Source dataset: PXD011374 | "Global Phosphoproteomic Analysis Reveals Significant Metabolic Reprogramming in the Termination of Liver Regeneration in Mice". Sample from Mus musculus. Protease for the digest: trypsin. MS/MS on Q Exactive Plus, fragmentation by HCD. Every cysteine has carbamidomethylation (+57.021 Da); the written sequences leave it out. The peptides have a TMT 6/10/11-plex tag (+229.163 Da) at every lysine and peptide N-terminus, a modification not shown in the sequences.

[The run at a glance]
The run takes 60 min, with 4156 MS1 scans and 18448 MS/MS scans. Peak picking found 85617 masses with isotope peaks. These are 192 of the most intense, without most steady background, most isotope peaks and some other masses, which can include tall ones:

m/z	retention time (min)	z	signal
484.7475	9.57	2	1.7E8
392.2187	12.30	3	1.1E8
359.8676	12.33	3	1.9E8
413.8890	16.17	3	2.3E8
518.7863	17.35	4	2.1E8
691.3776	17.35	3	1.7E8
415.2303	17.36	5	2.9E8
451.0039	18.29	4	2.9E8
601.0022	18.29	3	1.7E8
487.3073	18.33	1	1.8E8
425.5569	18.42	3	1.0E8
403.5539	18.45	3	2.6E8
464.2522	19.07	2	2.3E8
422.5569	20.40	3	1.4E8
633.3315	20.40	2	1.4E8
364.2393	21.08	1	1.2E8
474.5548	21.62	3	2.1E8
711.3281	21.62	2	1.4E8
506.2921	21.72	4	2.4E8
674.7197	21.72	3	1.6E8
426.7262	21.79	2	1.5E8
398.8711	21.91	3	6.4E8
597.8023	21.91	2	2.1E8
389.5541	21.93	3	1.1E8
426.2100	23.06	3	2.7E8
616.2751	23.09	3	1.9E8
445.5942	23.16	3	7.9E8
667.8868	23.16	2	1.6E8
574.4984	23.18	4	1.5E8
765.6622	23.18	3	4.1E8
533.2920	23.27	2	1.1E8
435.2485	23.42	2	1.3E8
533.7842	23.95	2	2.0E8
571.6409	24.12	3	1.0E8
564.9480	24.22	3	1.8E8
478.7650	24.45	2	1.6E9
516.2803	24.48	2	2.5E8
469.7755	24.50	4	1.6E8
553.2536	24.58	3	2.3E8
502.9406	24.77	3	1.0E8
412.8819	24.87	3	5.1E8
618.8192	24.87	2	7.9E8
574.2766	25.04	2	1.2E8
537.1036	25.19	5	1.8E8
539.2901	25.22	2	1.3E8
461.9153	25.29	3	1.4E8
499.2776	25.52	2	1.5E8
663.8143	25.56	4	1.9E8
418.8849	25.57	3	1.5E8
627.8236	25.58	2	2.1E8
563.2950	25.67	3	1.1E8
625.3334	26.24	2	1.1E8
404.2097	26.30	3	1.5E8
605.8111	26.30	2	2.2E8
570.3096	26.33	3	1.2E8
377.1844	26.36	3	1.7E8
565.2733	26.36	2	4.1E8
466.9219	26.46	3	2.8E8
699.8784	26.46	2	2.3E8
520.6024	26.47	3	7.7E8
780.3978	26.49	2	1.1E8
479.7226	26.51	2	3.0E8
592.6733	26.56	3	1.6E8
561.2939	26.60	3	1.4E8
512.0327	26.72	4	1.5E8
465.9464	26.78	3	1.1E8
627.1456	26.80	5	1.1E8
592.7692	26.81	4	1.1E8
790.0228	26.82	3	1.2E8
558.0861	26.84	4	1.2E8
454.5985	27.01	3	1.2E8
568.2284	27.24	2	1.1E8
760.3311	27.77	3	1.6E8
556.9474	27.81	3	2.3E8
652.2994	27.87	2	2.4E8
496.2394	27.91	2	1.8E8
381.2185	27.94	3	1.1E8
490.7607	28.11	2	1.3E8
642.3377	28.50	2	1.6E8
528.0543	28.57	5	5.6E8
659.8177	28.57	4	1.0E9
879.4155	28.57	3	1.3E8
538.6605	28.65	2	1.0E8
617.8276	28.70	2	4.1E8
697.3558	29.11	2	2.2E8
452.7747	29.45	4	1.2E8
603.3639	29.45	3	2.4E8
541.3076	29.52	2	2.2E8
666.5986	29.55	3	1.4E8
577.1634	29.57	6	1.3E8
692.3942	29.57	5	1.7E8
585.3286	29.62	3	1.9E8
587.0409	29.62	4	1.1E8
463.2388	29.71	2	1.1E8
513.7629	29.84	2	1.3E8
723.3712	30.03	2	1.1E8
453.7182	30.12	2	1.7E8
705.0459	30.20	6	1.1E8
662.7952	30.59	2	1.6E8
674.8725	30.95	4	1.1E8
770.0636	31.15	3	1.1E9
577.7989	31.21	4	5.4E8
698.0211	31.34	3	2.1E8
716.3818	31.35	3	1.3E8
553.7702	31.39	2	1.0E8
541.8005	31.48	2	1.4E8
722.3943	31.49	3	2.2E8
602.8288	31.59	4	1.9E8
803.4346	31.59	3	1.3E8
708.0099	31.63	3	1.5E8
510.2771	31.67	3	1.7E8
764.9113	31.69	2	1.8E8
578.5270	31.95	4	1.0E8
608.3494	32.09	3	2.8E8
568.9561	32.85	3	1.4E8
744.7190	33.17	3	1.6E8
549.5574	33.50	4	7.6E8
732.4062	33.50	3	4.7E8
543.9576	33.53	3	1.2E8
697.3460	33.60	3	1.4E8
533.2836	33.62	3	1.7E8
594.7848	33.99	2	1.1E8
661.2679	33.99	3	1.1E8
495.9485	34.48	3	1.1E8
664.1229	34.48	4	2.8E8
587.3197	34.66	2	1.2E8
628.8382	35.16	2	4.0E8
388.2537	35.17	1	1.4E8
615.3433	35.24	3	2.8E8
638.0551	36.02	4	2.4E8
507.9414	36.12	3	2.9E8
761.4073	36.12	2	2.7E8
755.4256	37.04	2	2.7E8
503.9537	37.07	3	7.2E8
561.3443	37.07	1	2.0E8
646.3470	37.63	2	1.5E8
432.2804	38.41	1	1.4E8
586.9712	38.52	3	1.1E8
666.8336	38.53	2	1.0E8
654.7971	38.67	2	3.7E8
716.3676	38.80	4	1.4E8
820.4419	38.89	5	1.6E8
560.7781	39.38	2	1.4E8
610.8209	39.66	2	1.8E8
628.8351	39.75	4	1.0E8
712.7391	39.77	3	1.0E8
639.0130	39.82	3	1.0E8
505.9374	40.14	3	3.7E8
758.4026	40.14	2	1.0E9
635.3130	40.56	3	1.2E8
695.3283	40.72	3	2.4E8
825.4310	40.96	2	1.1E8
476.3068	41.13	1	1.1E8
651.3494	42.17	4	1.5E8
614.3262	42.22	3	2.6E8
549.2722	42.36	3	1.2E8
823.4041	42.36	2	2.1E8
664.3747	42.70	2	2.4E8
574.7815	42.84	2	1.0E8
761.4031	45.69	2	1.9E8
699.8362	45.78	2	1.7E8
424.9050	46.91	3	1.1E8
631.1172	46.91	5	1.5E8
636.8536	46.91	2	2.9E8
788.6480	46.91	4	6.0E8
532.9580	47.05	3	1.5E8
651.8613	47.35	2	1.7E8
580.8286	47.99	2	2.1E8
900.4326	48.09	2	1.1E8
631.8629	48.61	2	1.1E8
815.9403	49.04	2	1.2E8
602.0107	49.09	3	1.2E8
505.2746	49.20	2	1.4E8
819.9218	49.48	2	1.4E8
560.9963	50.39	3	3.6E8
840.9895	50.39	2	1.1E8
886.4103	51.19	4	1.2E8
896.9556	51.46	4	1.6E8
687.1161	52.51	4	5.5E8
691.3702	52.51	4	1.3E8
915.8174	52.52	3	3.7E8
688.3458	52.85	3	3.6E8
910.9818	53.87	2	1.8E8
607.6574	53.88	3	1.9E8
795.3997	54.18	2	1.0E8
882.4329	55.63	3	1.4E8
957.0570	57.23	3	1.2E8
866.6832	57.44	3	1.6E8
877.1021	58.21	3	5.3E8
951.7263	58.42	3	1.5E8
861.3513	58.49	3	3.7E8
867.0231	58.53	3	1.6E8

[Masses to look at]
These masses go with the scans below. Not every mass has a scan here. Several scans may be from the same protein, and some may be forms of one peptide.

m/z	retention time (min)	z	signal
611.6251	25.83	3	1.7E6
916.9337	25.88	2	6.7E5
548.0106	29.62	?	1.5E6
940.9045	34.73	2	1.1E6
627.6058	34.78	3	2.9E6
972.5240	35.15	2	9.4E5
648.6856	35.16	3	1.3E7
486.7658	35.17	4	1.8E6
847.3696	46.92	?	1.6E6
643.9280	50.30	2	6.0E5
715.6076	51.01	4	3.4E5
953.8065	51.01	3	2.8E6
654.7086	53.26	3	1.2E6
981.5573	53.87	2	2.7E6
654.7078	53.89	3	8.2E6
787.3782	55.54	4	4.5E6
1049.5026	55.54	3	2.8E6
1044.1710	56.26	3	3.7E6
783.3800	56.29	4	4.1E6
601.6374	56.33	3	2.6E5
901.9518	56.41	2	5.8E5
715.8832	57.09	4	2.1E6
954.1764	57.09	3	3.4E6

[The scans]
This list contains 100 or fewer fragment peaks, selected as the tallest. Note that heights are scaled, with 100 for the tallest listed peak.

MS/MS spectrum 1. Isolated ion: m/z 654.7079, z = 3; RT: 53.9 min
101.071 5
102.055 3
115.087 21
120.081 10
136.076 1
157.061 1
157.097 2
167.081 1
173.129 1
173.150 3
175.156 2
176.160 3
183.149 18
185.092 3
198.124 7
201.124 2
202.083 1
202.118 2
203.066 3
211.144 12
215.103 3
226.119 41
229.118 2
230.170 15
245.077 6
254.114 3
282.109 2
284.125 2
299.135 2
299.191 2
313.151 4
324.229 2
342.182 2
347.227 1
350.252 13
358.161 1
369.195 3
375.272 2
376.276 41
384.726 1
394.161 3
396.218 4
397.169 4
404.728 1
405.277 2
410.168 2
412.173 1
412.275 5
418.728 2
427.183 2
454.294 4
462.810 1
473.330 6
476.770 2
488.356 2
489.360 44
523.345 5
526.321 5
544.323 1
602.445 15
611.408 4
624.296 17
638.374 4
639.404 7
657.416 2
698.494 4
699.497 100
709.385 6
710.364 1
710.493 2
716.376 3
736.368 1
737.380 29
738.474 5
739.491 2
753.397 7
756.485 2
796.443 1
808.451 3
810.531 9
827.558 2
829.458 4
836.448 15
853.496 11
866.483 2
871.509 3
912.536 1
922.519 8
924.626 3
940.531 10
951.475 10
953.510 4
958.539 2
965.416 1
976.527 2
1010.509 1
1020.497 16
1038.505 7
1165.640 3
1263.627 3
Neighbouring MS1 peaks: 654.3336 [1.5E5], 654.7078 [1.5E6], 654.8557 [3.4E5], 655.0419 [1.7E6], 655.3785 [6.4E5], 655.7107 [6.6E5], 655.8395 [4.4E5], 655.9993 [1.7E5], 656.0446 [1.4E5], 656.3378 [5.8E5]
Peaks accounted for: 376.28 (y1) | 489.36 (y2) | 602.45 (y3) | 699.50 (y4) | 350.25 (y4²⁺) | 827.56 (y5) | 462.81 (y6²⁺) | 397.17 (b1) | 624.30 (b3) | 737.38 (b4) | 836.45 (b5) | 951.48 (b6) | 1038.51 (b7) | 1263.63 (b9) | 810.53 (y5-NH3) | 454.29 (y6-NH3²⁺) | 412.28 (b2-H3PO4) | 526.32 (b3-H3PO4) | 639.40 (b4-H3PO4) | 738.47 (b5-H3PO4) | 853.50 (b6-H3PO4) | 940.53 (b7-H3PO4) | 1020.50 (b7-H2O) | 1165.64 (b9-H3PO4) | 709.39 (a4) | 808.45 (a5) | 1010.51 (a7) | 157.10 (SP-CO internal) | 167.08 (SP-H2O internal) | 183.15 (PL-CO internal) | 185.09 (SP internal) | 198.12 (PQ-CO internal) | 203.07 (DS internal) | 211.14 (PL internal) | 215.10 (VD internal) | 226.12 (PQ internal) | 313.15 (SPQ internal) | 324.23 (PLL internal) | 101.07 (imm Q) | 230.17 (intact tag)
Plausible peptides:
1) S[Phospho]LNLVDSPQPLLK (prob. 99%)
Source protein: Phosphorylase b kinase regulatory subunit alpha, liver isoform (Phka2, Q8BWJ3)

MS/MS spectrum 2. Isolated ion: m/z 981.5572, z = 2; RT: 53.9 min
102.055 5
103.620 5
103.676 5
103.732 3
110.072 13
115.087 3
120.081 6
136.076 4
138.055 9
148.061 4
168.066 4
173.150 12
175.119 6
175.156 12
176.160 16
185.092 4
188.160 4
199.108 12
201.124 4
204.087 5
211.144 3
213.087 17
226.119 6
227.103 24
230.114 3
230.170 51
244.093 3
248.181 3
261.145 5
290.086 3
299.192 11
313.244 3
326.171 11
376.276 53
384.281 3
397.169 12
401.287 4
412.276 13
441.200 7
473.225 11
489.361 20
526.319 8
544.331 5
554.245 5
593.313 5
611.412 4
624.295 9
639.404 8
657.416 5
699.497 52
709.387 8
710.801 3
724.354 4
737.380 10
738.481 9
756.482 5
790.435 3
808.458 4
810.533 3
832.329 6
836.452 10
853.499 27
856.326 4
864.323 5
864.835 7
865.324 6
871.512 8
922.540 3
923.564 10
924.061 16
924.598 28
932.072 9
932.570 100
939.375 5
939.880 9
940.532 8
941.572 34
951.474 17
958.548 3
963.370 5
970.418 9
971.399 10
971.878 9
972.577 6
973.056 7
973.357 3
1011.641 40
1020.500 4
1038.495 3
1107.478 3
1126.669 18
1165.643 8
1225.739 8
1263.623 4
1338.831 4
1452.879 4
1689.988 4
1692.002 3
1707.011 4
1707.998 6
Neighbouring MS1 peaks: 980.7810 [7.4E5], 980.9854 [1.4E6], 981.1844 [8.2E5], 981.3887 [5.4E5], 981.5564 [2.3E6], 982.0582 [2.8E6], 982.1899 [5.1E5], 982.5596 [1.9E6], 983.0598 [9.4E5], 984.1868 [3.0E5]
The same neutral mass as scan 1, at another charge and at about the same time. The peaks in common include that scan's b3, b4, b5, b6, b9, y1, y2 and y4.
Peaks accounted for: 376.28 (y1) | 489.36 (y2) | 699.50 (y4) | 1011.64 (y7) | 1126.67 (y8) | 1225.74 (y9) | 1338.83 (y10) | 1452.88 (y11) | 397.17 (b1) | 624.30 (b3) | 737.38 (b4) | 836.45 (b5) | 951.47 (b6) | 1263.62 (b9) | 810.53 (y5-NH3) | 412.28 (b2-H3PO4) | 526.32 (b3-H3PO4) | 639.40 (b4-H3PO4) | 738.48 (b5-H3PO4) | 853.50 (b6-H3PO4) | 940.53 (b7-H3PO4) | 1020.50 (b7-H2O) | 1165.64 (b9-H3PO4) | 709.39 (a4) | 808.46 (a5) | 932.57 (parent-H3PO4²⁺) | 973.06 (parent-NH3²⁺) | 185.09 (SP internal) | 211.14 (PL internal) | 226.12 (PQ internal) | 230.17 (intact tag)
Plausible peptides:
1) S[Phospho]LNLVDSPQPLLK (prob. 99%)
Source protein: Phosphorylase b kinase regulatory subunit alpha, liver isoform (Phka2, Q8BWJ3)

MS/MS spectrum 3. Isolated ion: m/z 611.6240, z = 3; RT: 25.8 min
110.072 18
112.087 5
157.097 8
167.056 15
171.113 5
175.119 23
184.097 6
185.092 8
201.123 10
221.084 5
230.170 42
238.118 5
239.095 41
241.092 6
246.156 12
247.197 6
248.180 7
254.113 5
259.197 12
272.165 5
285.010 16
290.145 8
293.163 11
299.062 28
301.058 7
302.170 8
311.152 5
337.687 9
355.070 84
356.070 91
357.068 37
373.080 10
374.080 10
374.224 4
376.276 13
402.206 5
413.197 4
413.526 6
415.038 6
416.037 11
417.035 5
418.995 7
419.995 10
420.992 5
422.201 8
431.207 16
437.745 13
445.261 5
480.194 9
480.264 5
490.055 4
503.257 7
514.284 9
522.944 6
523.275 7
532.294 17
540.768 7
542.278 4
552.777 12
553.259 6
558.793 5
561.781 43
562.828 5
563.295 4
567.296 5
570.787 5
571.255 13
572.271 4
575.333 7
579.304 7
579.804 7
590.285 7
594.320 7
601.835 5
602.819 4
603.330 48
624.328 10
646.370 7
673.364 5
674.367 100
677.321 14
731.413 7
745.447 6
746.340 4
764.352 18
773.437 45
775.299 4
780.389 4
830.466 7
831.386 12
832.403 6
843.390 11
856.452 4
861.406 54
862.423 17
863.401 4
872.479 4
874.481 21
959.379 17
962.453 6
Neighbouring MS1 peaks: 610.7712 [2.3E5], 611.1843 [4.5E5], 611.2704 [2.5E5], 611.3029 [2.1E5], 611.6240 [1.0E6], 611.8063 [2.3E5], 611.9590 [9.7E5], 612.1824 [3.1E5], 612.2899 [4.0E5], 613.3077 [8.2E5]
Peaks accounted for: 175.12 (y1) | 246.16 (y2) | 775.30 (y7) | 959.38 (y9) | 480.19 (y9²⁺) | 445.26 (b2) | 532.29 (b3) | 603.33 (b4) | 674.37 (b5) | 773.44 (b6) | 874.48 (b7) | 402.21 (y4-H3PO4) | 503.26 (y5-H3PO4) | 590.29 (y6-H3PO4) | 677.32 (y7-H3PO4) | 764.35 (y8-H3PO4) | 861.41 (y9-H3PO4) | 431.21 (y9-H3PO4²⁺) | 962.45 (y10-H3PO4) | 514.28 (b3-H2O) | 575.33 (a4) | 646.37 (a5) | 112.09 (imm R-NH3) | 230.17 (intact tag)
Plausible peptides:
1) SQSAAVTPSSSTS[Phospho]SAR (prob. 45%)
2) SQSAAVTPSSSTSS[Phospho]AR (prob. 40%)
3) SQSAAVTPSSST[Phospho]SSAR (prob. 5%)
Source protein: Proteasomal ubiquitin receptor ADRM1 (Adrm1, Q9JKV1)

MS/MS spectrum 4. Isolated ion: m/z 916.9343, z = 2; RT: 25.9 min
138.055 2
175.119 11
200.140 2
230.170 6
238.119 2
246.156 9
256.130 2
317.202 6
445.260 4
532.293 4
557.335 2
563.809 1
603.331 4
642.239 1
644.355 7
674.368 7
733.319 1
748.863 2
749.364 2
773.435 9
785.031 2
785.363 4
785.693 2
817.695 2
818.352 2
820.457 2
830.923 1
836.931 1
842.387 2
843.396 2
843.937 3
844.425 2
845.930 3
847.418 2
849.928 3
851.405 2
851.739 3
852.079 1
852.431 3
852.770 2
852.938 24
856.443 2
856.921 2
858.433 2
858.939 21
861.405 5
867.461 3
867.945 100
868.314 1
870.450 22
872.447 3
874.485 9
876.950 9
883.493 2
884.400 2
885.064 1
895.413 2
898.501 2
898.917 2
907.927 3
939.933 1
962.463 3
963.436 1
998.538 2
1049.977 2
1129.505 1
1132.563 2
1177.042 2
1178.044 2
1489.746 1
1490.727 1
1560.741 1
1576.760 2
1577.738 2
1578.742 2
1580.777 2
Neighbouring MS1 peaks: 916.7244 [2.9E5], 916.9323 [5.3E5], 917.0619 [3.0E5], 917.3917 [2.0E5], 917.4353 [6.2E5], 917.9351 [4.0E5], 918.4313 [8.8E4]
Peaks accounted for: 175.12 (y1) | 246.16 (y2) | 317.20 (b1) | 445.26 (b2) | 532.29 (b3) | 603.33 (b4) | 674.37 (b5) | 773.44 (b6) | 874.49 (b7) | 861.41 (y9-H3PO4) | 962.46 (y10-H3PO4) | 1132.56 (y12-H3PO4) | 1489.75 (b14-H3PO4) | 867.95 (parent-H3PO4²⁺) | 907.93 (parent-H2O²⁺) | 230.17 (intact tag)
Plausible peptides:
1) SQSAAVTPSSSTSS[Phospho]AR (prob. 20%)
2) SQSAAVTPS[Phospho]SSTSSAR (prob. 20%)
3) SQSAAVTPSS[Phospho]STSSAR (prob. 20%)
4) SQSAAVTPSSS[Phospho]TSSAR (prob. 15%)
Source protein: Proteasomal ubiquitin receptor ADRM1 (Adrm1, Q9JKV1), if the peptide is right

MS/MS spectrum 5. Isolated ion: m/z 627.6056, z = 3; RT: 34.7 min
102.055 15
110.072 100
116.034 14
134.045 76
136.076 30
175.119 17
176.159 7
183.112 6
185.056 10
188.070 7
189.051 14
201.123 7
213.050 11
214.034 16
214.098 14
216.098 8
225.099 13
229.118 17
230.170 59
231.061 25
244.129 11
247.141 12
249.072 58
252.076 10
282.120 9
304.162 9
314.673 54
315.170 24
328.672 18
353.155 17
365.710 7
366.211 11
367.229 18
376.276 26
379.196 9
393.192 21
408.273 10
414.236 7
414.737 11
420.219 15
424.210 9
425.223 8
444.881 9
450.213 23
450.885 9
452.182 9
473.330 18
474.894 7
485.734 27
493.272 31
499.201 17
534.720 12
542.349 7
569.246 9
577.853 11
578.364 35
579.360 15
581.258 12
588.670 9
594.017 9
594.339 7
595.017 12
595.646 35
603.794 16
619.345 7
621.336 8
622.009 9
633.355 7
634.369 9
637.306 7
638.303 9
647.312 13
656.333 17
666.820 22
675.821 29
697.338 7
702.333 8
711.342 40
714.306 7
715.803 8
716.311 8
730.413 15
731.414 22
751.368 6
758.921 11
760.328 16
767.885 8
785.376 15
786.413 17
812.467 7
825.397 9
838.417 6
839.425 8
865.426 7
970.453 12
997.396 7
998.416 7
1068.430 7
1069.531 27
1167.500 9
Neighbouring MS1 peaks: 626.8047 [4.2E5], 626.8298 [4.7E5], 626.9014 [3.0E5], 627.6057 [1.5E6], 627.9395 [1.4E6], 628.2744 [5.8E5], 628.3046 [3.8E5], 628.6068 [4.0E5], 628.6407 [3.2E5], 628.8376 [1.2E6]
Peaks accounted for: 134.05 (y1) | 249.07 (y2) | 714.31 (y7) | 367.23 (b1) | 997.40 (b6) | 499.20 (b6²⁺) | 1068.43 (b7) | 534.72 (b7²⁺) | 1167.50 (b8) | 760.33 (b12²⁺) | 116.03 (y1-H2O) | 231.06 (y2-H2O) | 493.27 (b3-H3PO4) | 247.14 (b3-H3PO4²⁺) | 656.33 (b4-H3PO4) | 328.67 (b4-H3PO4²⁺) | 785.38 (b5-H3PO4) | 393.19 (b5-H3PO4²⁺) | 450.21 (b6-H3PO4²⁺) | 970.45 (b7-H3PO4) | 485.73 (b7-H3PO4²⁺) | 1069.53 (b8-H3PO4) | 603.79 (b9-H3PO4²⁺) | 647.31 (b10-H3PO4²⁺) | 675.82 (b11-H3PO4²⁺) | 715.80 (b11-H2O²⁺) | 711.34 (b12-H3PO4²⁺) | 767.89 (b13-H3PO4²⁺) | 825.40 (b14-H3PO4²⁺) | 201.12 (LD-CO internal) | 216.10 (SGA internal) | 225.10 (HS internal) | 229.12 (LD internal) | 282.12 (HSG internal) | 353.16 (HSGA internal) | 102.06 (imm E) | 110.07 (imm H) | 136.08 (imm Y) | 230.17 (intact tag) | 716.31 (b11-H2O²⁺+i)
Plausible peptides:
1) HGS[Phospho]YENAVHSGALDD (prob. 99%)
Source protein: T-complex protein 1 subunit alpha (Tcp1, P11983)

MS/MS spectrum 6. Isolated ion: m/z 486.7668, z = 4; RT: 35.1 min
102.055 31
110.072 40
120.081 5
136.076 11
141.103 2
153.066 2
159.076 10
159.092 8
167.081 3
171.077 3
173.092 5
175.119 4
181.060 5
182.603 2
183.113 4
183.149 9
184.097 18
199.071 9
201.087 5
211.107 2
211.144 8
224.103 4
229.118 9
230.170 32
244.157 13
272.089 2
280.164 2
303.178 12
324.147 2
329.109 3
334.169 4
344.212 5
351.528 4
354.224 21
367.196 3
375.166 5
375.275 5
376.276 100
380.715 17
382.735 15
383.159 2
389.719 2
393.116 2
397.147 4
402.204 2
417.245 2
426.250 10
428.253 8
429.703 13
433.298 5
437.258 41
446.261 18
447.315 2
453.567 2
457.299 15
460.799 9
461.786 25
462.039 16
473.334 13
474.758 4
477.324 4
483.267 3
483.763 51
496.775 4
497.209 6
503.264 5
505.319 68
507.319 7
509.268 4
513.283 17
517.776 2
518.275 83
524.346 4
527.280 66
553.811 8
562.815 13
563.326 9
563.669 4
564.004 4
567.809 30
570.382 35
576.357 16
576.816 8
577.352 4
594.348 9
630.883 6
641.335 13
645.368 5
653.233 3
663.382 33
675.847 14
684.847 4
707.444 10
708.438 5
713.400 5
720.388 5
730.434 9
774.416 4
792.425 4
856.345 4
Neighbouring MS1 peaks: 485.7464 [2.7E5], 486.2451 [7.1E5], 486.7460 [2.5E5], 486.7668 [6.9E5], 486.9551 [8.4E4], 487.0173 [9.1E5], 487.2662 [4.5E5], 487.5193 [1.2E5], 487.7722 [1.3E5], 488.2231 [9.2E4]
Peaks accounted for: 376.28 (y1) | 505.32 (y2) | 576.36 (y3) | 663.38 (y4) | 792.43 (y5) | 344.21 (b1) | 457.30 (b2) | 570.38 (b3) | 707.44 (b4) | 354.22 (b4²⁺) | 382.74 (b5²⁺) | 426.25 (b6²⁺) | 483.76 (b7²⁺) | 527.28 (b8²⁺) | 576.82 (b9²⁺) | 641.34 (b10²⁺) | 684.85 (b11²⁺) | 244.16 (y2-H2O²⁺) | 280.16 (y3-NH3²⁺) | 774.42 (y5-H2O) | 417.25 (b6-H2O²⁺) | 474.76 (b7-H2O²⁺) | 518.28 (b8-H2O²⁺) | 567.81 (b9-H2O²⁺) | 675.85 (b11-H2O²⁺) | 159.08 (SA internal) | 173.09 (AE-CO internal) | 201.09 (AE internal) | 211.11 (VE-H2O internal) | 229.12 (VE internal) | 397.15 (HGSD internal) | 102.06 (imm E) | 110.07 (imm H) | 230.17 (intact tag)
Plausible peptides:
1) NIIHGSDSVESAEK (prob. 99%)
Source protein: Nucleoside diphosphate kinase B (Nme2, Q01768)

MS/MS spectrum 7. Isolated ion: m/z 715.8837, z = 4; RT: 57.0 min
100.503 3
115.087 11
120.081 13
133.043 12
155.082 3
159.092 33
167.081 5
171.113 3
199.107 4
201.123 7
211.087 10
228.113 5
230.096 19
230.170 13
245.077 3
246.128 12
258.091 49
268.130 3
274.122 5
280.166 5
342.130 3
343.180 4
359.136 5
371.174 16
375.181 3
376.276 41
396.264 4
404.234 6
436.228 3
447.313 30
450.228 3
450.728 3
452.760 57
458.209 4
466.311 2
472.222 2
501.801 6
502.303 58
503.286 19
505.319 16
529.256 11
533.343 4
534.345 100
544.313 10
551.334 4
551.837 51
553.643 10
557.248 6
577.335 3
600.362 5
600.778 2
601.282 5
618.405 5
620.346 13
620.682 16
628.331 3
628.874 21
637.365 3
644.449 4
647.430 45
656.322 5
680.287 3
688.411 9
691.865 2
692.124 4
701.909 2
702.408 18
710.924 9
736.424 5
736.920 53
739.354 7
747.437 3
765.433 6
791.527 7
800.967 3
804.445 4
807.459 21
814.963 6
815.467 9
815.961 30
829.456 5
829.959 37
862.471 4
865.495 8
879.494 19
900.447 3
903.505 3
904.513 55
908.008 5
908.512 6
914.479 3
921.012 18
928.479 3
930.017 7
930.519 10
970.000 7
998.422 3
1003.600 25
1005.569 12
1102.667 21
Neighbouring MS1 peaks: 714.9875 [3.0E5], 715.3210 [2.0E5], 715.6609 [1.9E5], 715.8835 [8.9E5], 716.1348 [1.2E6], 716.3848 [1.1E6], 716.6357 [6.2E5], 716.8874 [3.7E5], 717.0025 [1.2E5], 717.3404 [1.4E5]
Peaks accounted for: 376.28 (y1) | 447.31 (y2) | 534.35 (y3) | 647.43 (y4) | 807.46 (y5) | 404.23 (y5²⁺) | 904.51 (y6) | 452.76 (y6²⁺) | 1005.57 (y7) | 503.29 (y7²⁺) | 644.45 (b2) | 396.26 (b3²⁺) | 1003.60 (b5) | 502.30 (b5²⁺) | 1102.67 (b6) | 551.84 (b6²⁺) | 600.36 (b7²⁺) | 628.87 (b8²⁺) | 702.41 (b9²⁺) | 928.48 (b12²⁺) | 736.92 (b10-H3PO4²⁺) | 829.96 (b11-H3PO4²⁺) | 879.49 (b12-H3PO4²⁺) | 930.02 (b13-H3PO4²⁺) | 970.00 (b13-H2O²⁺) | 155.08 (PG internal) | 171.11 (TP-CO internal) | 199.11 (TP internal) | 201.12 (VT internal) | 230.10 (PC-CO internal) | 246.13 (CI-CO internal) | 258.09 (PC internal) | 274.12 (CI internal) | 359.14 (TPC internal) | 371.17 (PCI internal) | 458.21 (VTPC internal) | 472.22 (TPCI internal) | 120.08 (imm F) | 133.04 (imm C(cam)) | 159.09 (imm W) | 230.17 (intact tag) | 930.52 (b13-H3PO4²⁺+i)
Plausible peptides:
1) GKFPDVPGFS[Phospho]WVTPCISAK (prob. 99%)
Source protein: Arginase-1 (Arg1, Q61176)

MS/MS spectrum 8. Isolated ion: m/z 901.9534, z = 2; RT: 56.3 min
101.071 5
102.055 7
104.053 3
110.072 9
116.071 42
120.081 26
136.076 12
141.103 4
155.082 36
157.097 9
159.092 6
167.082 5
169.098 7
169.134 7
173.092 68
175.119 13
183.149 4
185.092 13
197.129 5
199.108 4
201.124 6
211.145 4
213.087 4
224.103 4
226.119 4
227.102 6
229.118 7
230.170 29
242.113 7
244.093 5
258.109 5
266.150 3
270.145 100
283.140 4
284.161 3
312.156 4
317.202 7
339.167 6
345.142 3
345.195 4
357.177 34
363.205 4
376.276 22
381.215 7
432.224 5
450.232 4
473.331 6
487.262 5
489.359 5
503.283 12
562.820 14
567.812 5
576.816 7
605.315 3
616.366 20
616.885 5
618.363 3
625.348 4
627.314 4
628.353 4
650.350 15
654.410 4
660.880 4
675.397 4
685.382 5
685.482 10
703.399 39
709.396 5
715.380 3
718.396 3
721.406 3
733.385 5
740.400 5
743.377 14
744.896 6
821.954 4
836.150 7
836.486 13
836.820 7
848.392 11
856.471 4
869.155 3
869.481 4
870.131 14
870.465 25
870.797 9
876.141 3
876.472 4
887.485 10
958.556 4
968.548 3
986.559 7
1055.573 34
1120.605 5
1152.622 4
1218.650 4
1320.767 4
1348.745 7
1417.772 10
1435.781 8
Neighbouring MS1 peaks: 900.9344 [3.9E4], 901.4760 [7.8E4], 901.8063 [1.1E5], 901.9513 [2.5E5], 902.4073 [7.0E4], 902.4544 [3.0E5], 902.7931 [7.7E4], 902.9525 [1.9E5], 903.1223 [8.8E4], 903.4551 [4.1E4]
Peaks accounted for: 116.07 (y1) | 173.09 (y2) | 270.15 (y3) | 357.18 (y4) | 650.35 (y7) | 317.20 (b1) | 503.28 (b2) | 616.37 (b3) | 703.40 (b4) | 887.49 (b6) | 986.56 (b7) | 155.08 (y2-H2O) | 339.17 (y4-H2O) | 685.38 (b4-H2O) | 869.48 (b6-H2O) | 968.55 (b7-H2O) | 1055.57 (b8-H3PO4) | 1152.62 (b9-H3PO4) | 1348.75 (b11-H3PO4) | 1435.78 (b12-H3PO4) | 958.56 (a7) | 157.10 (SP-CO internal) | 167.08 (SP-H2O internal) | 169.13 (PV-CO internal) | 185.09 (SP internal) | 197.13 (PV internal) | 201.12 (LS internal) | 224.10 (SPG-H2O internal) | 242.11 (SPG internal) | 266.15 (PSV-H2O internal) | 284.16 (PSV internal) | 381.22 (PPVS internal) | 159.09 (imm W) | 230.17 (intact tag)
Plausible peptides:
1) SWLSPSVS[Phospho]PPVSPGP (prob. 99%)
Source protein: Cyanocobalamin reductase / alkylcobalamin dealkylase (Mmachc, Q9CZD0)

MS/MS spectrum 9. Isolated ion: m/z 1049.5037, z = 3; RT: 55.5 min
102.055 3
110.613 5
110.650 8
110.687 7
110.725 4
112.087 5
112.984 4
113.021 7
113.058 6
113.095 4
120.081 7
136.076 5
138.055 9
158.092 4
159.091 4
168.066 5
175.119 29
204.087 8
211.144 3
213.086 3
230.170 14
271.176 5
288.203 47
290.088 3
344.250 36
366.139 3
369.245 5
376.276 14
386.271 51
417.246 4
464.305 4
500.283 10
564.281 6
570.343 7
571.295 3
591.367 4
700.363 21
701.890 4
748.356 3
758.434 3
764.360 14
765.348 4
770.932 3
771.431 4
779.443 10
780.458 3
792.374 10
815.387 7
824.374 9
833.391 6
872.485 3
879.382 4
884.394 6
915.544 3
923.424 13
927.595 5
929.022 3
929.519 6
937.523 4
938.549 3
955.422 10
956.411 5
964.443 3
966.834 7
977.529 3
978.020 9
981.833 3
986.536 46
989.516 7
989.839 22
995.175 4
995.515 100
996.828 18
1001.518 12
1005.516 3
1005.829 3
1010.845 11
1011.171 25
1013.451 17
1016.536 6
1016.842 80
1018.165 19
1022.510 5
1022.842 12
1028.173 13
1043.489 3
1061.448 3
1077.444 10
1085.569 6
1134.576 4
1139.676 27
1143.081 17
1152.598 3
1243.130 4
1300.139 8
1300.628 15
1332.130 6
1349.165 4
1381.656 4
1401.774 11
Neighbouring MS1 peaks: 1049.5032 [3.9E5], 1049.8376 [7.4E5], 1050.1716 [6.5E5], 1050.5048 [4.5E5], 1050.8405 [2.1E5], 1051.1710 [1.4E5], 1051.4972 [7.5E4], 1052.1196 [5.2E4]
Peaks accounted for: 175.12 (y1) | 288.20 (y2) | 417.25 (y3) | 564.28 (y4) | 764.36 (y6) | 879.38 (y7) | 386.27 (b1) | 927.60 (b6) | 464.31 (b6²⁺) | 1139.68 (b8) | 570.34 (b8²⁺) | 1401.77 (b10) | 779.44 (b11²⁺) | 872.49 (b12²⁺) | 929.02 (b13²⁺) | 986.54 (b14²⁺) | 158.09 (y1-NH3) | 271.18 (y2-NH3) | 500.28 (y4-CH4SO) | 700.36 (y6-CH4SO) | 815.39 (y7-CH4SO) | 1077.44 (y9-H3PO4) | 824.37 (y13-H3PO4²⁺) | 955.42 (y15-H3PO4²⁺) | 1332.13 (y22-H3PO4²⁺) | 770.93 (b11-NH3²⁺) | 977.53 (b14-H2O²⁺) | 978.02 (b14-NH3²⁺) | 1085.57 (b16-H3PO4²⁺) | 1143.08 (b17-H3PO4²⁺) | 1243.13 (b19-H3PO4²⁺) | 1016.84 (parent-H3PO4³⁺) | 1028.17 (parent-CH4SO³⁺) | 1043.49 (parent-H2O³⁺) | 211.14 (PL internal) | 213.09 (PD internal) | 571.30 (DRWL internal) | 102.06 (imm E) | 112.09 (imm R-NH3) | 120.08 (imm F) | 159.09 (imm W) | 230.17 (intact tag) | 771.43 (b11-NH3²⁺+i) | 929.52 (b13²⁺+i)
Plausible peptides:
1) RPLFLAPDFDRWLDES[Phospho]DAEM[Oxidation]ELR (prob. 99%)
Source protein: Very-long-chain (3R)-3-hydroxyacyl-CoA dehydratase 3 (Hacd3, Q8K2C9)

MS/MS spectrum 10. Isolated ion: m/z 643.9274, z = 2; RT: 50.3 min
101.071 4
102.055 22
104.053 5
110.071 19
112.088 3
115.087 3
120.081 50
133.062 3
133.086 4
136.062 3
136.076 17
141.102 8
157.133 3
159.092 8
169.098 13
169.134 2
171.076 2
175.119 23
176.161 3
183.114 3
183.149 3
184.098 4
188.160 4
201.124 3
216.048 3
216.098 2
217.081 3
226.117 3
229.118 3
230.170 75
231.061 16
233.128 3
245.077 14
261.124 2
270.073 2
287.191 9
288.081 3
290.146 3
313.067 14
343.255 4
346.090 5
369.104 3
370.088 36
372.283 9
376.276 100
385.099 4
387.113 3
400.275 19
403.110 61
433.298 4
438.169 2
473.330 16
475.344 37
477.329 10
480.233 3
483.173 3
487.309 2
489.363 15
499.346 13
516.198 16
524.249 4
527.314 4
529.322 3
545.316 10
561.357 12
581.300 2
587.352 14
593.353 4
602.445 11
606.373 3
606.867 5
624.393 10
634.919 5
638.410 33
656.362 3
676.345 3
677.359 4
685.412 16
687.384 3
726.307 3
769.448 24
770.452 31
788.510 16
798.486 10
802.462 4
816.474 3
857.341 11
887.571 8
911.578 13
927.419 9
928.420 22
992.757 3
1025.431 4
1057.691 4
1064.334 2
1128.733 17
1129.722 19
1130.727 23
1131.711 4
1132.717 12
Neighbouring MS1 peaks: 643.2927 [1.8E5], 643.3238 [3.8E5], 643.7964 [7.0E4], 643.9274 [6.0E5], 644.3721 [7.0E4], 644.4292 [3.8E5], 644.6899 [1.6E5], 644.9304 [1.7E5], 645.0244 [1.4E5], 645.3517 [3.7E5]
Peaks accounted for: 376.28 (y1) | 489.36 (y2) | 602.45 (y3) | 788.51 (y5) | 887.57 (y6) | 287.19 (b1) | 400.28 (b2) | 499.35 (b3) | 685.41 (b5) | 798.49 (b6) | 911.58 (b7) | 372.28 (a2) | 634.92 (parent-H2O²⁺) | 102.06 (imm E) | 230.17 (intact tag)
Plausible peptides:
1) GLVGEIIK (prob. 65%)
Source protein: Nucleoside diphosphate kinase B (Nme2, Q01768) (or a close relative), if the peptide is right

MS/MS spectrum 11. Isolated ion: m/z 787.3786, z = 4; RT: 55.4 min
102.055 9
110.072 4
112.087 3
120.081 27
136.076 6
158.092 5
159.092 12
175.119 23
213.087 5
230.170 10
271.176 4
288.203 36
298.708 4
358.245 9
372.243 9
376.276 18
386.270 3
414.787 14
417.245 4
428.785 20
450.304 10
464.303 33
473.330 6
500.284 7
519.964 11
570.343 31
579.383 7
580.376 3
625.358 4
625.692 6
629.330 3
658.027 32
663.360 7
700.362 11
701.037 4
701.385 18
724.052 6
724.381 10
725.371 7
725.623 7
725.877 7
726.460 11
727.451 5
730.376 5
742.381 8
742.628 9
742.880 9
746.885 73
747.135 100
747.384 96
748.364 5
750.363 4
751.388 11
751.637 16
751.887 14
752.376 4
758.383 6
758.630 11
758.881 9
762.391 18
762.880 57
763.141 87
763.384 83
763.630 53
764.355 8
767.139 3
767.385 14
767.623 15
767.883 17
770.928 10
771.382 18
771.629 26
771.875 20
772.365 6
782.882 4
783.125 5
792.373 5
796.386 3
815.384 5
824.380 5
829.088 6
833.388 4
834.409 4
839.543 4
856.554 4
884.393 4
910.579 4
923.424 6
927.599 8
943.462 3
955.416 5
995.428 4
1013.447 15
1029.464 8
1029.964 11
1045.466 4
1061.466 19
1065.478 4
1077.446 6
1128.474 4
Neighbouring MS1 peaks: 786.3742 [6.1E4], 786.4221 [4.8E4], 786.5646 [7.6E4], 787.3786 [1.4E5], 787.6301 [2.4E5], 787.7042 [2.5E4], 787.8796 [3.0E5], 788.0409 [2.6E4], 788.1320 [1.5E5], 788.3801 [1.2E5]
The same neutral mass as scan 9, at another charge and at about the same time. Shared peaks include that scan's b1, b6, b6²⁺, b8²⁺, y1, y2, y3 and y6.
Peaks accounted for: 175.12 (y1) | 288.20 (y2) | 417.25 (y3) | 764.36 (y6) | 386.27 (b1) | 298.71 (b3²⁺) | 372.24 (b4²⁺) | 856.55 (b5) | 428.79 (b5²⁺) | 927.60 (b6) | 464.30 (b6²⁺) | 570.34 (b8²⁺) | 701.39 (b10²⁺) | 519.96 (b11³⁺) | 658.03 (b14³⁺) | 701.04 (b15³⁺) | 158.09 (y1-NH3) | 271.18 (y2-NH3) | 500.28 (y4-CH4SO) | 629.33 (y5-CH4SO) | 700.36 (y6-CH4SO) | 1077.45 (y9-H3PO4) | 824.38 (y13-H3PO4²⁺) | 955.42 (y15-H3PO4²⁺) | 1061.47 (y17-H3PO4²⁺) | 579.38 (b3-NH3) | 839.54 (b5-NH3) | 910.58 (b6-NH3) | 770.93 (b11-NH3²⁺) | 762.88 (parent-H3PO4⁴⁺) | 771.38 (parent-CH4SO⁴⁺) | 782.88 (parent-H2O⁴⁺) | 783.13 (parent-NH3⁴⁺) | 102.06 (imm E) | 112.09 (imm R-NH3) | 120.08 (imm F) | 159.09 (imm W) | 230.17 (intact tag) | 771.63 (parent-CH4SO⁴⁺+i) | 771.88 (parent-CH4SO⁴⁺+2i)
Plausible peptides:
1) RPLFLAPDFDRWLDES[Phospho]DAEM[Oxidation]ELR (prob. 99%)
Source protein: Very-long-chain (3R)-3-hydroxyacyl-CoA dehydratase 3 (Hacd3, Q8K2C9)

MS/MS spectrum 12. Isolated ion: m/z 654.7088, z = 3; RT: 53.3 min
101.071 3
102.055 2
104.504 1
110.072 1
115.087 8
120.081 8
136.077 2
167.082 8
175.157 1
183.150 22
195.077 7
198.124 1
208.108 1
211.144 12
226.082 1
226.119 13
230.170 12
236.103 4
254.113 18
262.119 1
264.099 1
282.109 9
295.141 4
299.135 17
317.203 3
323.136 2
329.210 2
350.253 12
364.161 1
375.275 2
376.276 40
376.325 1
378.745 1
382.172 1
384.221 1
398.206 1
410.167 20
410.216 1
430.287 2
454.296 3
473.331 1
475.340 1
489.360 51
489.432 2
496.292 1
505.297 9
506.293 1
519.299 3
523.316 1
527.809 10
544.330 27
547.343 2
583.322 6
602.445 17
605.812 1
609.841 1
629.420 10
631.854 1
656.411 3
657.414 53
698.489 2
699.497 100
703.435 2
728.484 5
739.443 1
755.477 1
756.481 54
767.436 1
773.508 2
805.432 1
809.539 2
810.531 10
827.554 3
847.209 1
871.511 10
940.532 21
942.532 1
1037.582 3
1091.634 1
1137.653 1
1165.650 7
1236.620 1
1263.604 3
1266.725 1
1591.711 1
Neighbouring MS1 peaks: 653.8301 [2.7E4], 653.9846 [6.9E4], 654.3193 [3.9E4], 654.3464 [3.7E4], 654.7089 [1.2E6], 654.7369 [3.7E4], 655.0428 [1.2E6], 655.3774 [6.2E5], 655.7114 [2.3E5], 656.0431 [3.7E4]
Same precursor as scan 1. A modification may sit on another residue here, which would move the fragments between the two sites. Shared peaks include that scan's y1, y2, y3, y4, y4²⁺ and y5.
Peaks accounted for: 376.28 (y1) | 489.36 (y2) | 602.45 (y3) | 699.50 (y4) | 350.25 (y4²⁺) | 827.55 (y5) | 317.20 (b1) | 430.29 (b2) | 544.33 (b3) | 657.41 (b4) | 756.48 (b5) | 871.51 (b6) | 810.53 (y5-NH3) | 454.30 (y6-NH3²⁺) | 940.53 (b7-H3PO4) | 1037.58 (b8-H3PO4) | 1165.65 (b9-H3PO4) | 629.42 (a4) | 728.48 (a5) | 183.15 (PL-CO internal) | 198.12 (PQ-CO internal) | 211.14 (PL internal) | 226.12 (PQ internal) | 101.07 (imm Q) | 230.17 (intact tag)
Plausible peptides:
1) SLNLVDS[Phospho]PQPLLK (prob. 99%)
Source protein: Phosphorylase b kinase regulatory subunit alpha, liver isoform (Phka2, Q8BWJ3)

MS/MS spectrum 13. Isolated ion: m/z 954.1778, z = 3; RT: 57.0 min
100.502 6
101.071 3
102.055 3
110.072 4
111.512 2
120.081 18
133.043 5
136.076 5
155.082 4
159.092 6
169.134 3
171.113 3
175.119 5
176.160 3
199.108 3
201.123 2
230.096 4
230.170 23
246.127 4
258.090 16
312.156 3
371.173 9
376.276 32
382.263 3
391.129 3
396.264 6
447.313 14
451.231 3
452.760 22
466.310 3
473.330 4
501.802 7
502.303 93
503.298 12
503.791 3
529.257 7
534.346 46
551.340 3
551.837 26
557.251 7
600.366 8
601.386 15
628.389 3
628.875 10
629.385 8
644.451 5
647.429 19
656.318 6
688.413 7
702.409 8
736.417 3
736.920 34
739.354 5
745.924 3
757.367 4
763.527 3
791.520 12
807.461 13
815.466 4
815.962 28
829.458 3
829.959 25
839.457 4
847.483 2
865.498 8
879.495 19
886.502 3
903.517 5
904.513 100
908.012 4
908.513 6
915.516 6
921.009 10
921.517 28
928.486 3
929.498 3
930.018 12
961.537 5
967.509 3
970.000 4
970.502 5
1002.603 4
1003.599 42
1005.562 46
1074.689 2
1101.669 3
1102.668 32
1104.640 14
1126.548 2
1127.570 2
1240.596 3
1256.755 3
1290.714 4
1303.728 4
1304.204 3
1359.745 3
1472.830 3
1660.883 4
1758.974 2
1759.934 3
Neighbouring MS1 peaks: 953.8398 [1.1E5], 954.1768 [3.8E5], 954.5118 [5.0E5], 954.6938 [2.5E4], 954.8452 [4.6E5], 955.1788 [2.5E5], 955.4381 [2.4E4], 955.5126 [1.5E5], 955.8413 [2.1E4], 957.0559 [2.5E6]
Same neutral mass as scan 7, at another charge and at about the same time. The peaks in common include scan 7's y1, y2, y3, y4, y5, y6, y6²⁺ and y7.
Peaks accounted for: 376.28 (y1) | 447.31 (y2) | 534.35 (y3) | 647.43 (y4) | 807.46 (y5) | 904.51 (y6) | 452.76 (y6²⁺) | 1005.56 (y7) | 1104.64 (y8) | 1290.71 (y9) | 644.45 (b2) | 791.52 (b3) | 396.26 (b3²⁺) | 1003.60 (b5) | 502.30 (b5²⁺) | 1102.67 (b6) | 551.84 (b6²⁺) | 600.37 (b7²⁺) | 628.88 (b8²⁺) | 702.41 (b9²⁺) | 928.49 (b12²⁺) | 886.50 (y6-H2O) | 1660.88 (y13-H3PO4) | 1759.93 (y14-H3PO4) | 1472.83 (b10-H3PO4) | 736.92 (b10-H3PO4²⁺) | 829.96 (b11-H3PO4²⁺) | 879.50 (b12-H3PO4²⁺) | 930.02 (b13-H3PO4²⁺) | 970.00 (b13-H2O²⁺) | 970.50 (b13-NH3²⁺) | 763.53 (a3) | 921.52 (parent-H3PO4³⁺) | 155.08 (PG internal) | 171.11 (TP-CO internal) | 199.11 (TP internal) | 201.12 (VT internal) | 230.10 (PC-CO internal) | 258.09 (PC internal) | 312.16 (PDV internal) | 371.17 (PCI internal) | 120.08 (imm F) | 133.04 (imm C(cam)) | 159.09 (imm W) | 230.17 (intact tag)
Plausible peptides:
1) GKFPDVPGFS[Phospho]WVTPCISAK (prob. 99%)
Source protein: Arginase-1 (Arg1, Q61176)

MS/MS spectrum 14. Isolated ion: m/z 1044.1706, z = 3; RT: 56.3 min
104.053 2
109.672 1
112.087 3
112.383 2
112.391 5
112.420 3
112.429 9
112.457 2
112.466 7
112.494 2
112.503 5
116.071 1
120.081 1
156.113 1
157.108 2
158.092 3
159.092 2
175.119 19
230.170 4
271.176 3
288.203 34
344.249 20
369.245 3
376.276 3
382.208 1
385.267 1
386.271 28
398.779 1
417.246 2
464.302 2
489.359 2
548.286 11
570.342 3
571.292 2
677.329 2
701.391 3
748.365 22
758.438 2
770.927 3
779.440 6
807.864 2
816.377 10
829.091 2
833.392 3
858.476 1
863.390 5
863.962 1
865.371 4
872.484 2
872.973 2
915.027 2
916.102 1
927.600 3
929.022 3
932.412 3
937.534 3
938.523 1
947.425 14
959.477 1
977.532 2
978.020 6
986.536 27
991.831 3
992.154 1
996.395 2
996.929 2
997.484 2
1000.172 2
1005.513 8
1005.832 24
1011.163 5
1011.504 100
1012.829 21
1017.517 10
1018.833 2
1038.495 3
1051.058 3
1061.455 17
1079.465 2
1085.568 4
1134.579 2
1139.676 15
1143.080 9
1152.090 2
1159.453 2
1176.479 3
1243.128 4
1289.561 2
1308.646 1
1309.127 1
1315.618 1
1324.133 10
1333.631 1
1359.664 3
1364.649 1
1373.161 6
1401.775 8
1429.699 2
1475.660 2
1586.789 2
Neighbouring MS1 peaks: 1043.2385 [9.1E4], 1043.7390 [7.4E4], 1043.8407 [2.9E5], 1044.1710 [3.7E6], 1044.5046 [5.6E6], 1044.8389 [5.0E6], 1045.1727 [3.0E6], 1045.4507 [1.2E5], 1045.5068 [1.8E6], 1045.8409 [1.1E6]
Compared with scan 11, the neutral mass is about 16.00 Da lighter. Recurring here: scan 11's b1, b6, b6²⁺, b8²⁺, b10²⁺, y1, y2 and y3. Moved by the same mass: scan 11's y6 to 748.37.
Peaks accounted for: 175.12 (y1) | 288.20 (y2) | 417.25 (y3) | 548.29 (y4) | 677.33 (y5) | 748.37 (y6) | 863.39 (y7) | 865.37 (y13²⁺) | 386.27 (b1) | 927.60 (b6) | 464.30 (b6²⁺) | 1139.68 (b8) | 570.34 (b8²⁺) | 1401.78 (b10) | 701.39 (b10²⁺) | 779.44 (b11²⁺) | 872.48 (b12²⁺) | 929.02 (b13²⁺) | 986.54 (b14²⁺) | 1051.06 (b15²⁺) | 157.11 (y1-H2O) | 158.09 (y1-NH3) | 271.18 (y2-NH3) | 932.41 (y8-H3PO4) | 1061.46 (y9-H3PO4) | 1176.48 (y10-H3PO4) | 1289.56 (y11-H3PO4) | 1475.66 (y12-H3PO4) | 816.38 (y13-H3PO4²⁺) | 947.43 (y15-H3PO4²⁺) | 1324.13 (y22-H3PO4²⁺) | 770.93 (b11-NH3²⁺) | 863.96 (b12-NH3²⁺) | 977.53 (b14-H2O²⁺) | 978.02 (b14-NH3²⁺) | 1085.57 (b16-H3PO4²⁺) | 1143.08 (b17-H3PO4²⁺) | 1243.13 (b19-H3PO4²⁺) | 1308.65 (b20-H3PO4²⁺) | 1373.16 (b21-H3PO4²⁺) | 1429.70 (b22-H3PO4²⁺) | 1011.50 (parent-H3PO4³⁺) | 1038.50 (parent-NH3³⁺) | 104.05 (imm M) | 112.09 (imm R-NH3) | 120.08 (imm F) | 159.09 (imm W) | 230.17 (intact tag)
Plausible peptides:
1) RPLFLAPDFDRWLDES[Phospho]DAEMELR (prob. 99%)
Source protein: Very-long-chain (3R)-3-hydroxyacyl-CoA dehydratase 3 (Hacd3, Q8K2C9)

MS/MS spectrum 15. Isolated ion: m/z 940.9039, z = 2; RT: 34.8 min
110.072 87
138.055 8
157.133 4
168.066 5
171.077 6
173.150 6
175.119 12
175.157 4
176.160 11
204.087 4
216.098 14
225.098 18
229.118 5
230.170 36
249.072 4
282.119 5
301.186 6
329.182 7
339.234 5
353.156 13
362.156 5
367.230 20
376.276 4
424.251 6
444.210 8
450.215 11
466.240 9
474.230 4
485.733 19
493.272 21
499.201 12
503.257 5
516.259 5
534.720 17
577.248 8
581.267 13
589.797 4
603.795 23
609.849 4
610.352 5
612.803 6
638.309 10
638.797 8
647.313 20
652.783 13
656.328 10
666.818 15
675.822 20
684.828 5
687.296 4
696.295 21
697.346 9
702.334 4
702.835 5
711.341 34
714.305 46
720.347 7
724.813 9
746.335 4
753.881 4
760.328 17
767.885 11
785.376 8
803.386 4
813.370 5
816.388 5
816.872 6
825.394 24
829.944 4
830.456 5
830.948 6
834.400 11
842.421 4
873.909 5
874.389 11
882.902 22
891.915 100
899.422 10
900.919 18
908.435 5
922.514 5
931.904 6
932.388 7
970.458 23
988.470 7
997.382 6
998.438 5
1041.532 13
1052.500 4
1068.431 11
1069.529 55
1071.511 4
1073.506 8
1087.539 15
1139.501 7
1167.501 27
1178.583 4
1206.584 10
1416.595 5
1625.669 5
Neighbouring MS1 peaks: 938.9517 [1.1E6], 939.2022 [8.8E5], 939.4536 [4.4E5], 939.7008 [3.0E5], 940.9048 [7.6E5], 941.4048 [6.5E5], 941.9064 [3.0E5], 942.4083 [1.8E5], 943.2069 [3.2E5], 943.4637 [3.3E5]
The same neutral mass as scan 5, at another charge and at about the same time. Shared peaks include that scan's b1, b6, b7, b7²⁺, b8, b12²⁺, y2 and y7.
Peaks accounted for: 249.07 (y2) | 362.16 (y3) | 577.25 (y6) | 714.31 (y7) | 813.37 (y8) | 998.44 (y10) | 367.23 (b1) | 424.25 (b2) | 997.38 (b6) | 1068.43 (b7) | 534.72 (b7²⁺) | 1167.50 (b8) | 652.78 (b9²⁺) | 696.30 (b10²⁺) | 724.81 (b11²⁺) | 760.33 (b12²⁺) | 816.87 (b13²⁺) | 874.39 (b14²⁺) | 1416.60 (y14-H3PO4) | 493.27 (b3-H3PO4) | 656.33 (b4-H3PO4) | 785.38 (b5-H3PO4) | 899.42 (b6-H3PO4) | 970.46 (b7-H3PO4) | 485.73 (b7-H3PO4²⁺) | 1069.53 (b8-H3PO4) | 1206.58 (b9-H3PO4) | 603.80 (b9-H3PO4²⁺) | 647.31 (b10-H3PO4²⁺) | 687.30 (b10-H2O²⁺) | 675.82 (b11-H3PO4²⁺) | 711.34 (b12-H3PO4²⁺) | 767.89 (b13-H3PO4²⁺) | 825.39 (b14-H3PO4²⁺) | 339.23 (a1) | 1139.50 (a8) | 891.92 (parent-H3PO4²⁺) | 931.90 (parent-H2O²⁺) | 932.39 (parent-NH3²⁺) | 216.10 (SGA internal) | 225.10 (HS internal) | 229.12 (LD internal) | 282.12 (HSG internal) | 329.18 (SGAL internal) | 353.16 (HSGA internal) | 110.07 (imm H) | 230.17 (intact tag)
Plausible peptides:
1) HGS[Phospho]YENAVHSGALDD (prob. 99%)
Source protein: T-complex protein 1 subunit alpha (Tcp1, P11983)

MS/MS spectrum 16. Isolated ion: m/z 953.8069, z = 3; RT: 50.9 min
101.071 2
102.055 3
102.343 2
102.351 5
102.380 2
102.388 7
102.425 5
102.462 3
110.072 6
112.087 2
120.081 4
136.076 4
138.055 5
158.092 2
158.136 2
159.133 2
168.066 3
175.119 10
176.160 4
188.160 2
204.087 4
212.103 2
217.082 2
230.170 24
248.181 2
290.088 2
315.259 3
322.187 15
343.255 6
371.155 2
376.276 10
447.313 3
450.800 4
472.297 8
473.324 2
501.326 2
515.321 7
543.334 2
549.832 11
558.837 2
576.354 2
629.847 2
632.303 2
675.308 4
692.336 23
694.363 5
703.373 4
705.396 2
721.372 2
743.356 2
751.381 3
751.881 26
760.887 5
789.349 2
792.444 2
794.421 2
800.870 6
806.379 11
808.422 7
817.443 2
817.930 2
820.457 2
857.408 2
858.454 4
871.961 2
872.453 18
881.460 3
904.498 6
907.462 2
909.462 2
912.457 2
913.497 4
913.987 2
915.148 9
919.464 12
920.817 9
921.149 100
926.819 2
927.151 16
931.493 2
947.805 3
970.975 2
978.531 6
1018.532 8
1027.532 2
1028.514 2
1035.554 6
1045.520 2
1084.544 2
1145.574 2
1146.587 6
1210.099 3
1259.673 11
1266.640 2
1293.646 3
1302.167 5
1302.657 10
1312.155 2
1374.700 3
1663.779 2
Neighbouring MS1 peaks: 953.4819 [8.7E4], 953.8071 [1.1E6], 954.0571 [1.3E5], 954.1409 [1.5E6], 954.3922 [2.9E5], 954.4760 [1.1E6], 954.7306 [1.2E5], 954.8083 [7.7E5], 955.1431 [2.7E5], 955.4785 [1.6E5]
Peaks accounted for: 175.12 (y1) | 322.19 (y2) | 692.34 (y6) | 806.38 (y7) | 919.46 (y8) | 1018.53 (y9) | 1146.59 (y10) | 1259.67 (y11) | 1374.70 (y12) | 1663.78 (y14) | 343.26 (b1) | 472.30 (b2) | 543.33 (b3) | 450.80 (b4²⁺) | 515.32 (b5²⁺) | 743.36 (b8²⁺) | 800.87 (b9²⁺) | 857.41 (b10²⁺) | 970.98 (b12²⁺) | 1084.54 (b14²⁺) | 158.09 (y1-NH3) | 675.31 (y6-NH3) | 789.35 (y7-NH3) | 1145.57 (y18-H3PO4²⁺) | 1210.10 (y19-H3PO4²⁺) | 549.83 (b6-H3PO4²⁺) | 629.85 (b7-H3PO4²⁺) | 694.36 (b8-H3PO4²⁺) | 751.88 (b9-H3PO4²⁺) | 808.42 (b10-H3PO4²⁺) | 872.45 (b11-H3PO4²⁺) | 978.53 (b13-H3PO4²⁺) | 1035.55 (b14-H3PO4²⁺) | 315.26 (a1) | 921.15 (parent-H3PO4³⁺) | 947.81 (parent-H2O³⁺) | 212.10 (NP internal) | 217.08 (SE internal) | 371.16 (PGSE internal) | 101.07 (imm Q) | 102.06 (imm E) | 112.09 (imm R-NH3) | 120.08 (imm F) | 230.17 (intact tag)
Plausible peptides:
1) LEAKES[Phospho]CEDLQVLNPGSEFR (prob. 99%)
Source protein: Serine/threonine-protein kinase Nek4 (Nek4, Q9Z1J2)

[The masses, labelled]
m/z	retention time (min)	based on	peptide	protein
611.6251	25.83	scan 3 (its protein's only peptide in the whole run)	SQSAAVTPSSSTS[Phospho]SAR (site uncertain)	Adrm1 (rests on one peptide)
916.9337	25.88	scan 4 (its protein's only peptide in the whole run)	SQSAAVTPSSSTSS[Phospho]AR (only a guess)	Adrm1, if the peptide is right (rests on one peptide)
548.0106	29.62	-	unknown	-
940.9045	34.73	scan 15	HGS[Phospho]YENAVHSGALDD	Tcp1
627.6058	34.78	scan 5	HGS[Phospho]YENAVHSGALDD	Tcp1
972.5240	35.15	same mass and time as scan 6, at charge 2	NIIHGSDSVESAEK	Nme2
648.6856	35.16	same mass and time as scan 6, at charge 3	NIIHGSDSVESAEK	Nme2
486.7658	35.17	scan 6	NIIHGSDSVESAEK	Nme2
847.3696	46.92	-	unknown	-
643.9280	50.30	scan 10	GLVGEIIK (uncertain)	Nme2 (or a close relative), if the peptide is right
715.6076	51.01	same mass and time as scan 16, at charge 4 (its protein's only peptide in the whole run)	LEAKES[Phospho]CEDLQVLNPGSEFR	Nek4 (rests on one peptide)
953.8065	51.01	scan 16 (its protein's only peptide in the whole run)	LEAKES[Phospho]CEDLQVLNPGSEFR	Nek4 (rests on one peptide)
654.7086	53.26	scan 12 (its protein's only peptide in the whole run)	SLNLVDS[Phospho]PQPLLK	Phka2 (rests on one peptide)
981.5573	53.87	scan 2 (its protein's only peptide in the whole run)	S[Phospho]LNLVDSPQPLLK	Phka2 (rests on one peptide)
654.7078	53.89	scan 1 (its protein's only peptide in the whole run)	S[Phospho]LNLVDSPQPLLK	Phka2 (rests on one peptide)
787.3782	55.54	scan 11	RPLFLAPDFDRWLDES[Phospho]DAEM[Oxidation]ELR	Hacd3
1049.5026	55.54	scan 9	RPLFLAPDFDRWLDES[Phospho]DAEM[Oxidation]ELR	Hacd3
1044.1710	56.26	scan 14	RPLFLAPDFDRWLDES[Phospho]DAEMELR	Hacd3
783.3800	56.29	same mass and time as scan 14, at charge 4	RPLFLAPDFDRWLDES[Phospho]DAEMELR	Hacd3
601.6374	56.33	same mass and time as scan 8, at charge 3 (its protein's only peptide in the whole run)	SWLSPSVS[Phospho]PPVSPGP	Mmachc (rests on one peptide)
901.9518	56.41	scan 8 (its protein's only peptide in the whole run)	SWLSPSVS[Phospho]PPVSPGP	Mmachc (rests on one peptide)
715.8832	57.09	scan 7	GKFPDVPGFS[Phospho]WVTPCISAK	Arg1
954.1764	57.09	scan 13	GKFPDVPGFS[Phospho]WVTPCISAK	Arg1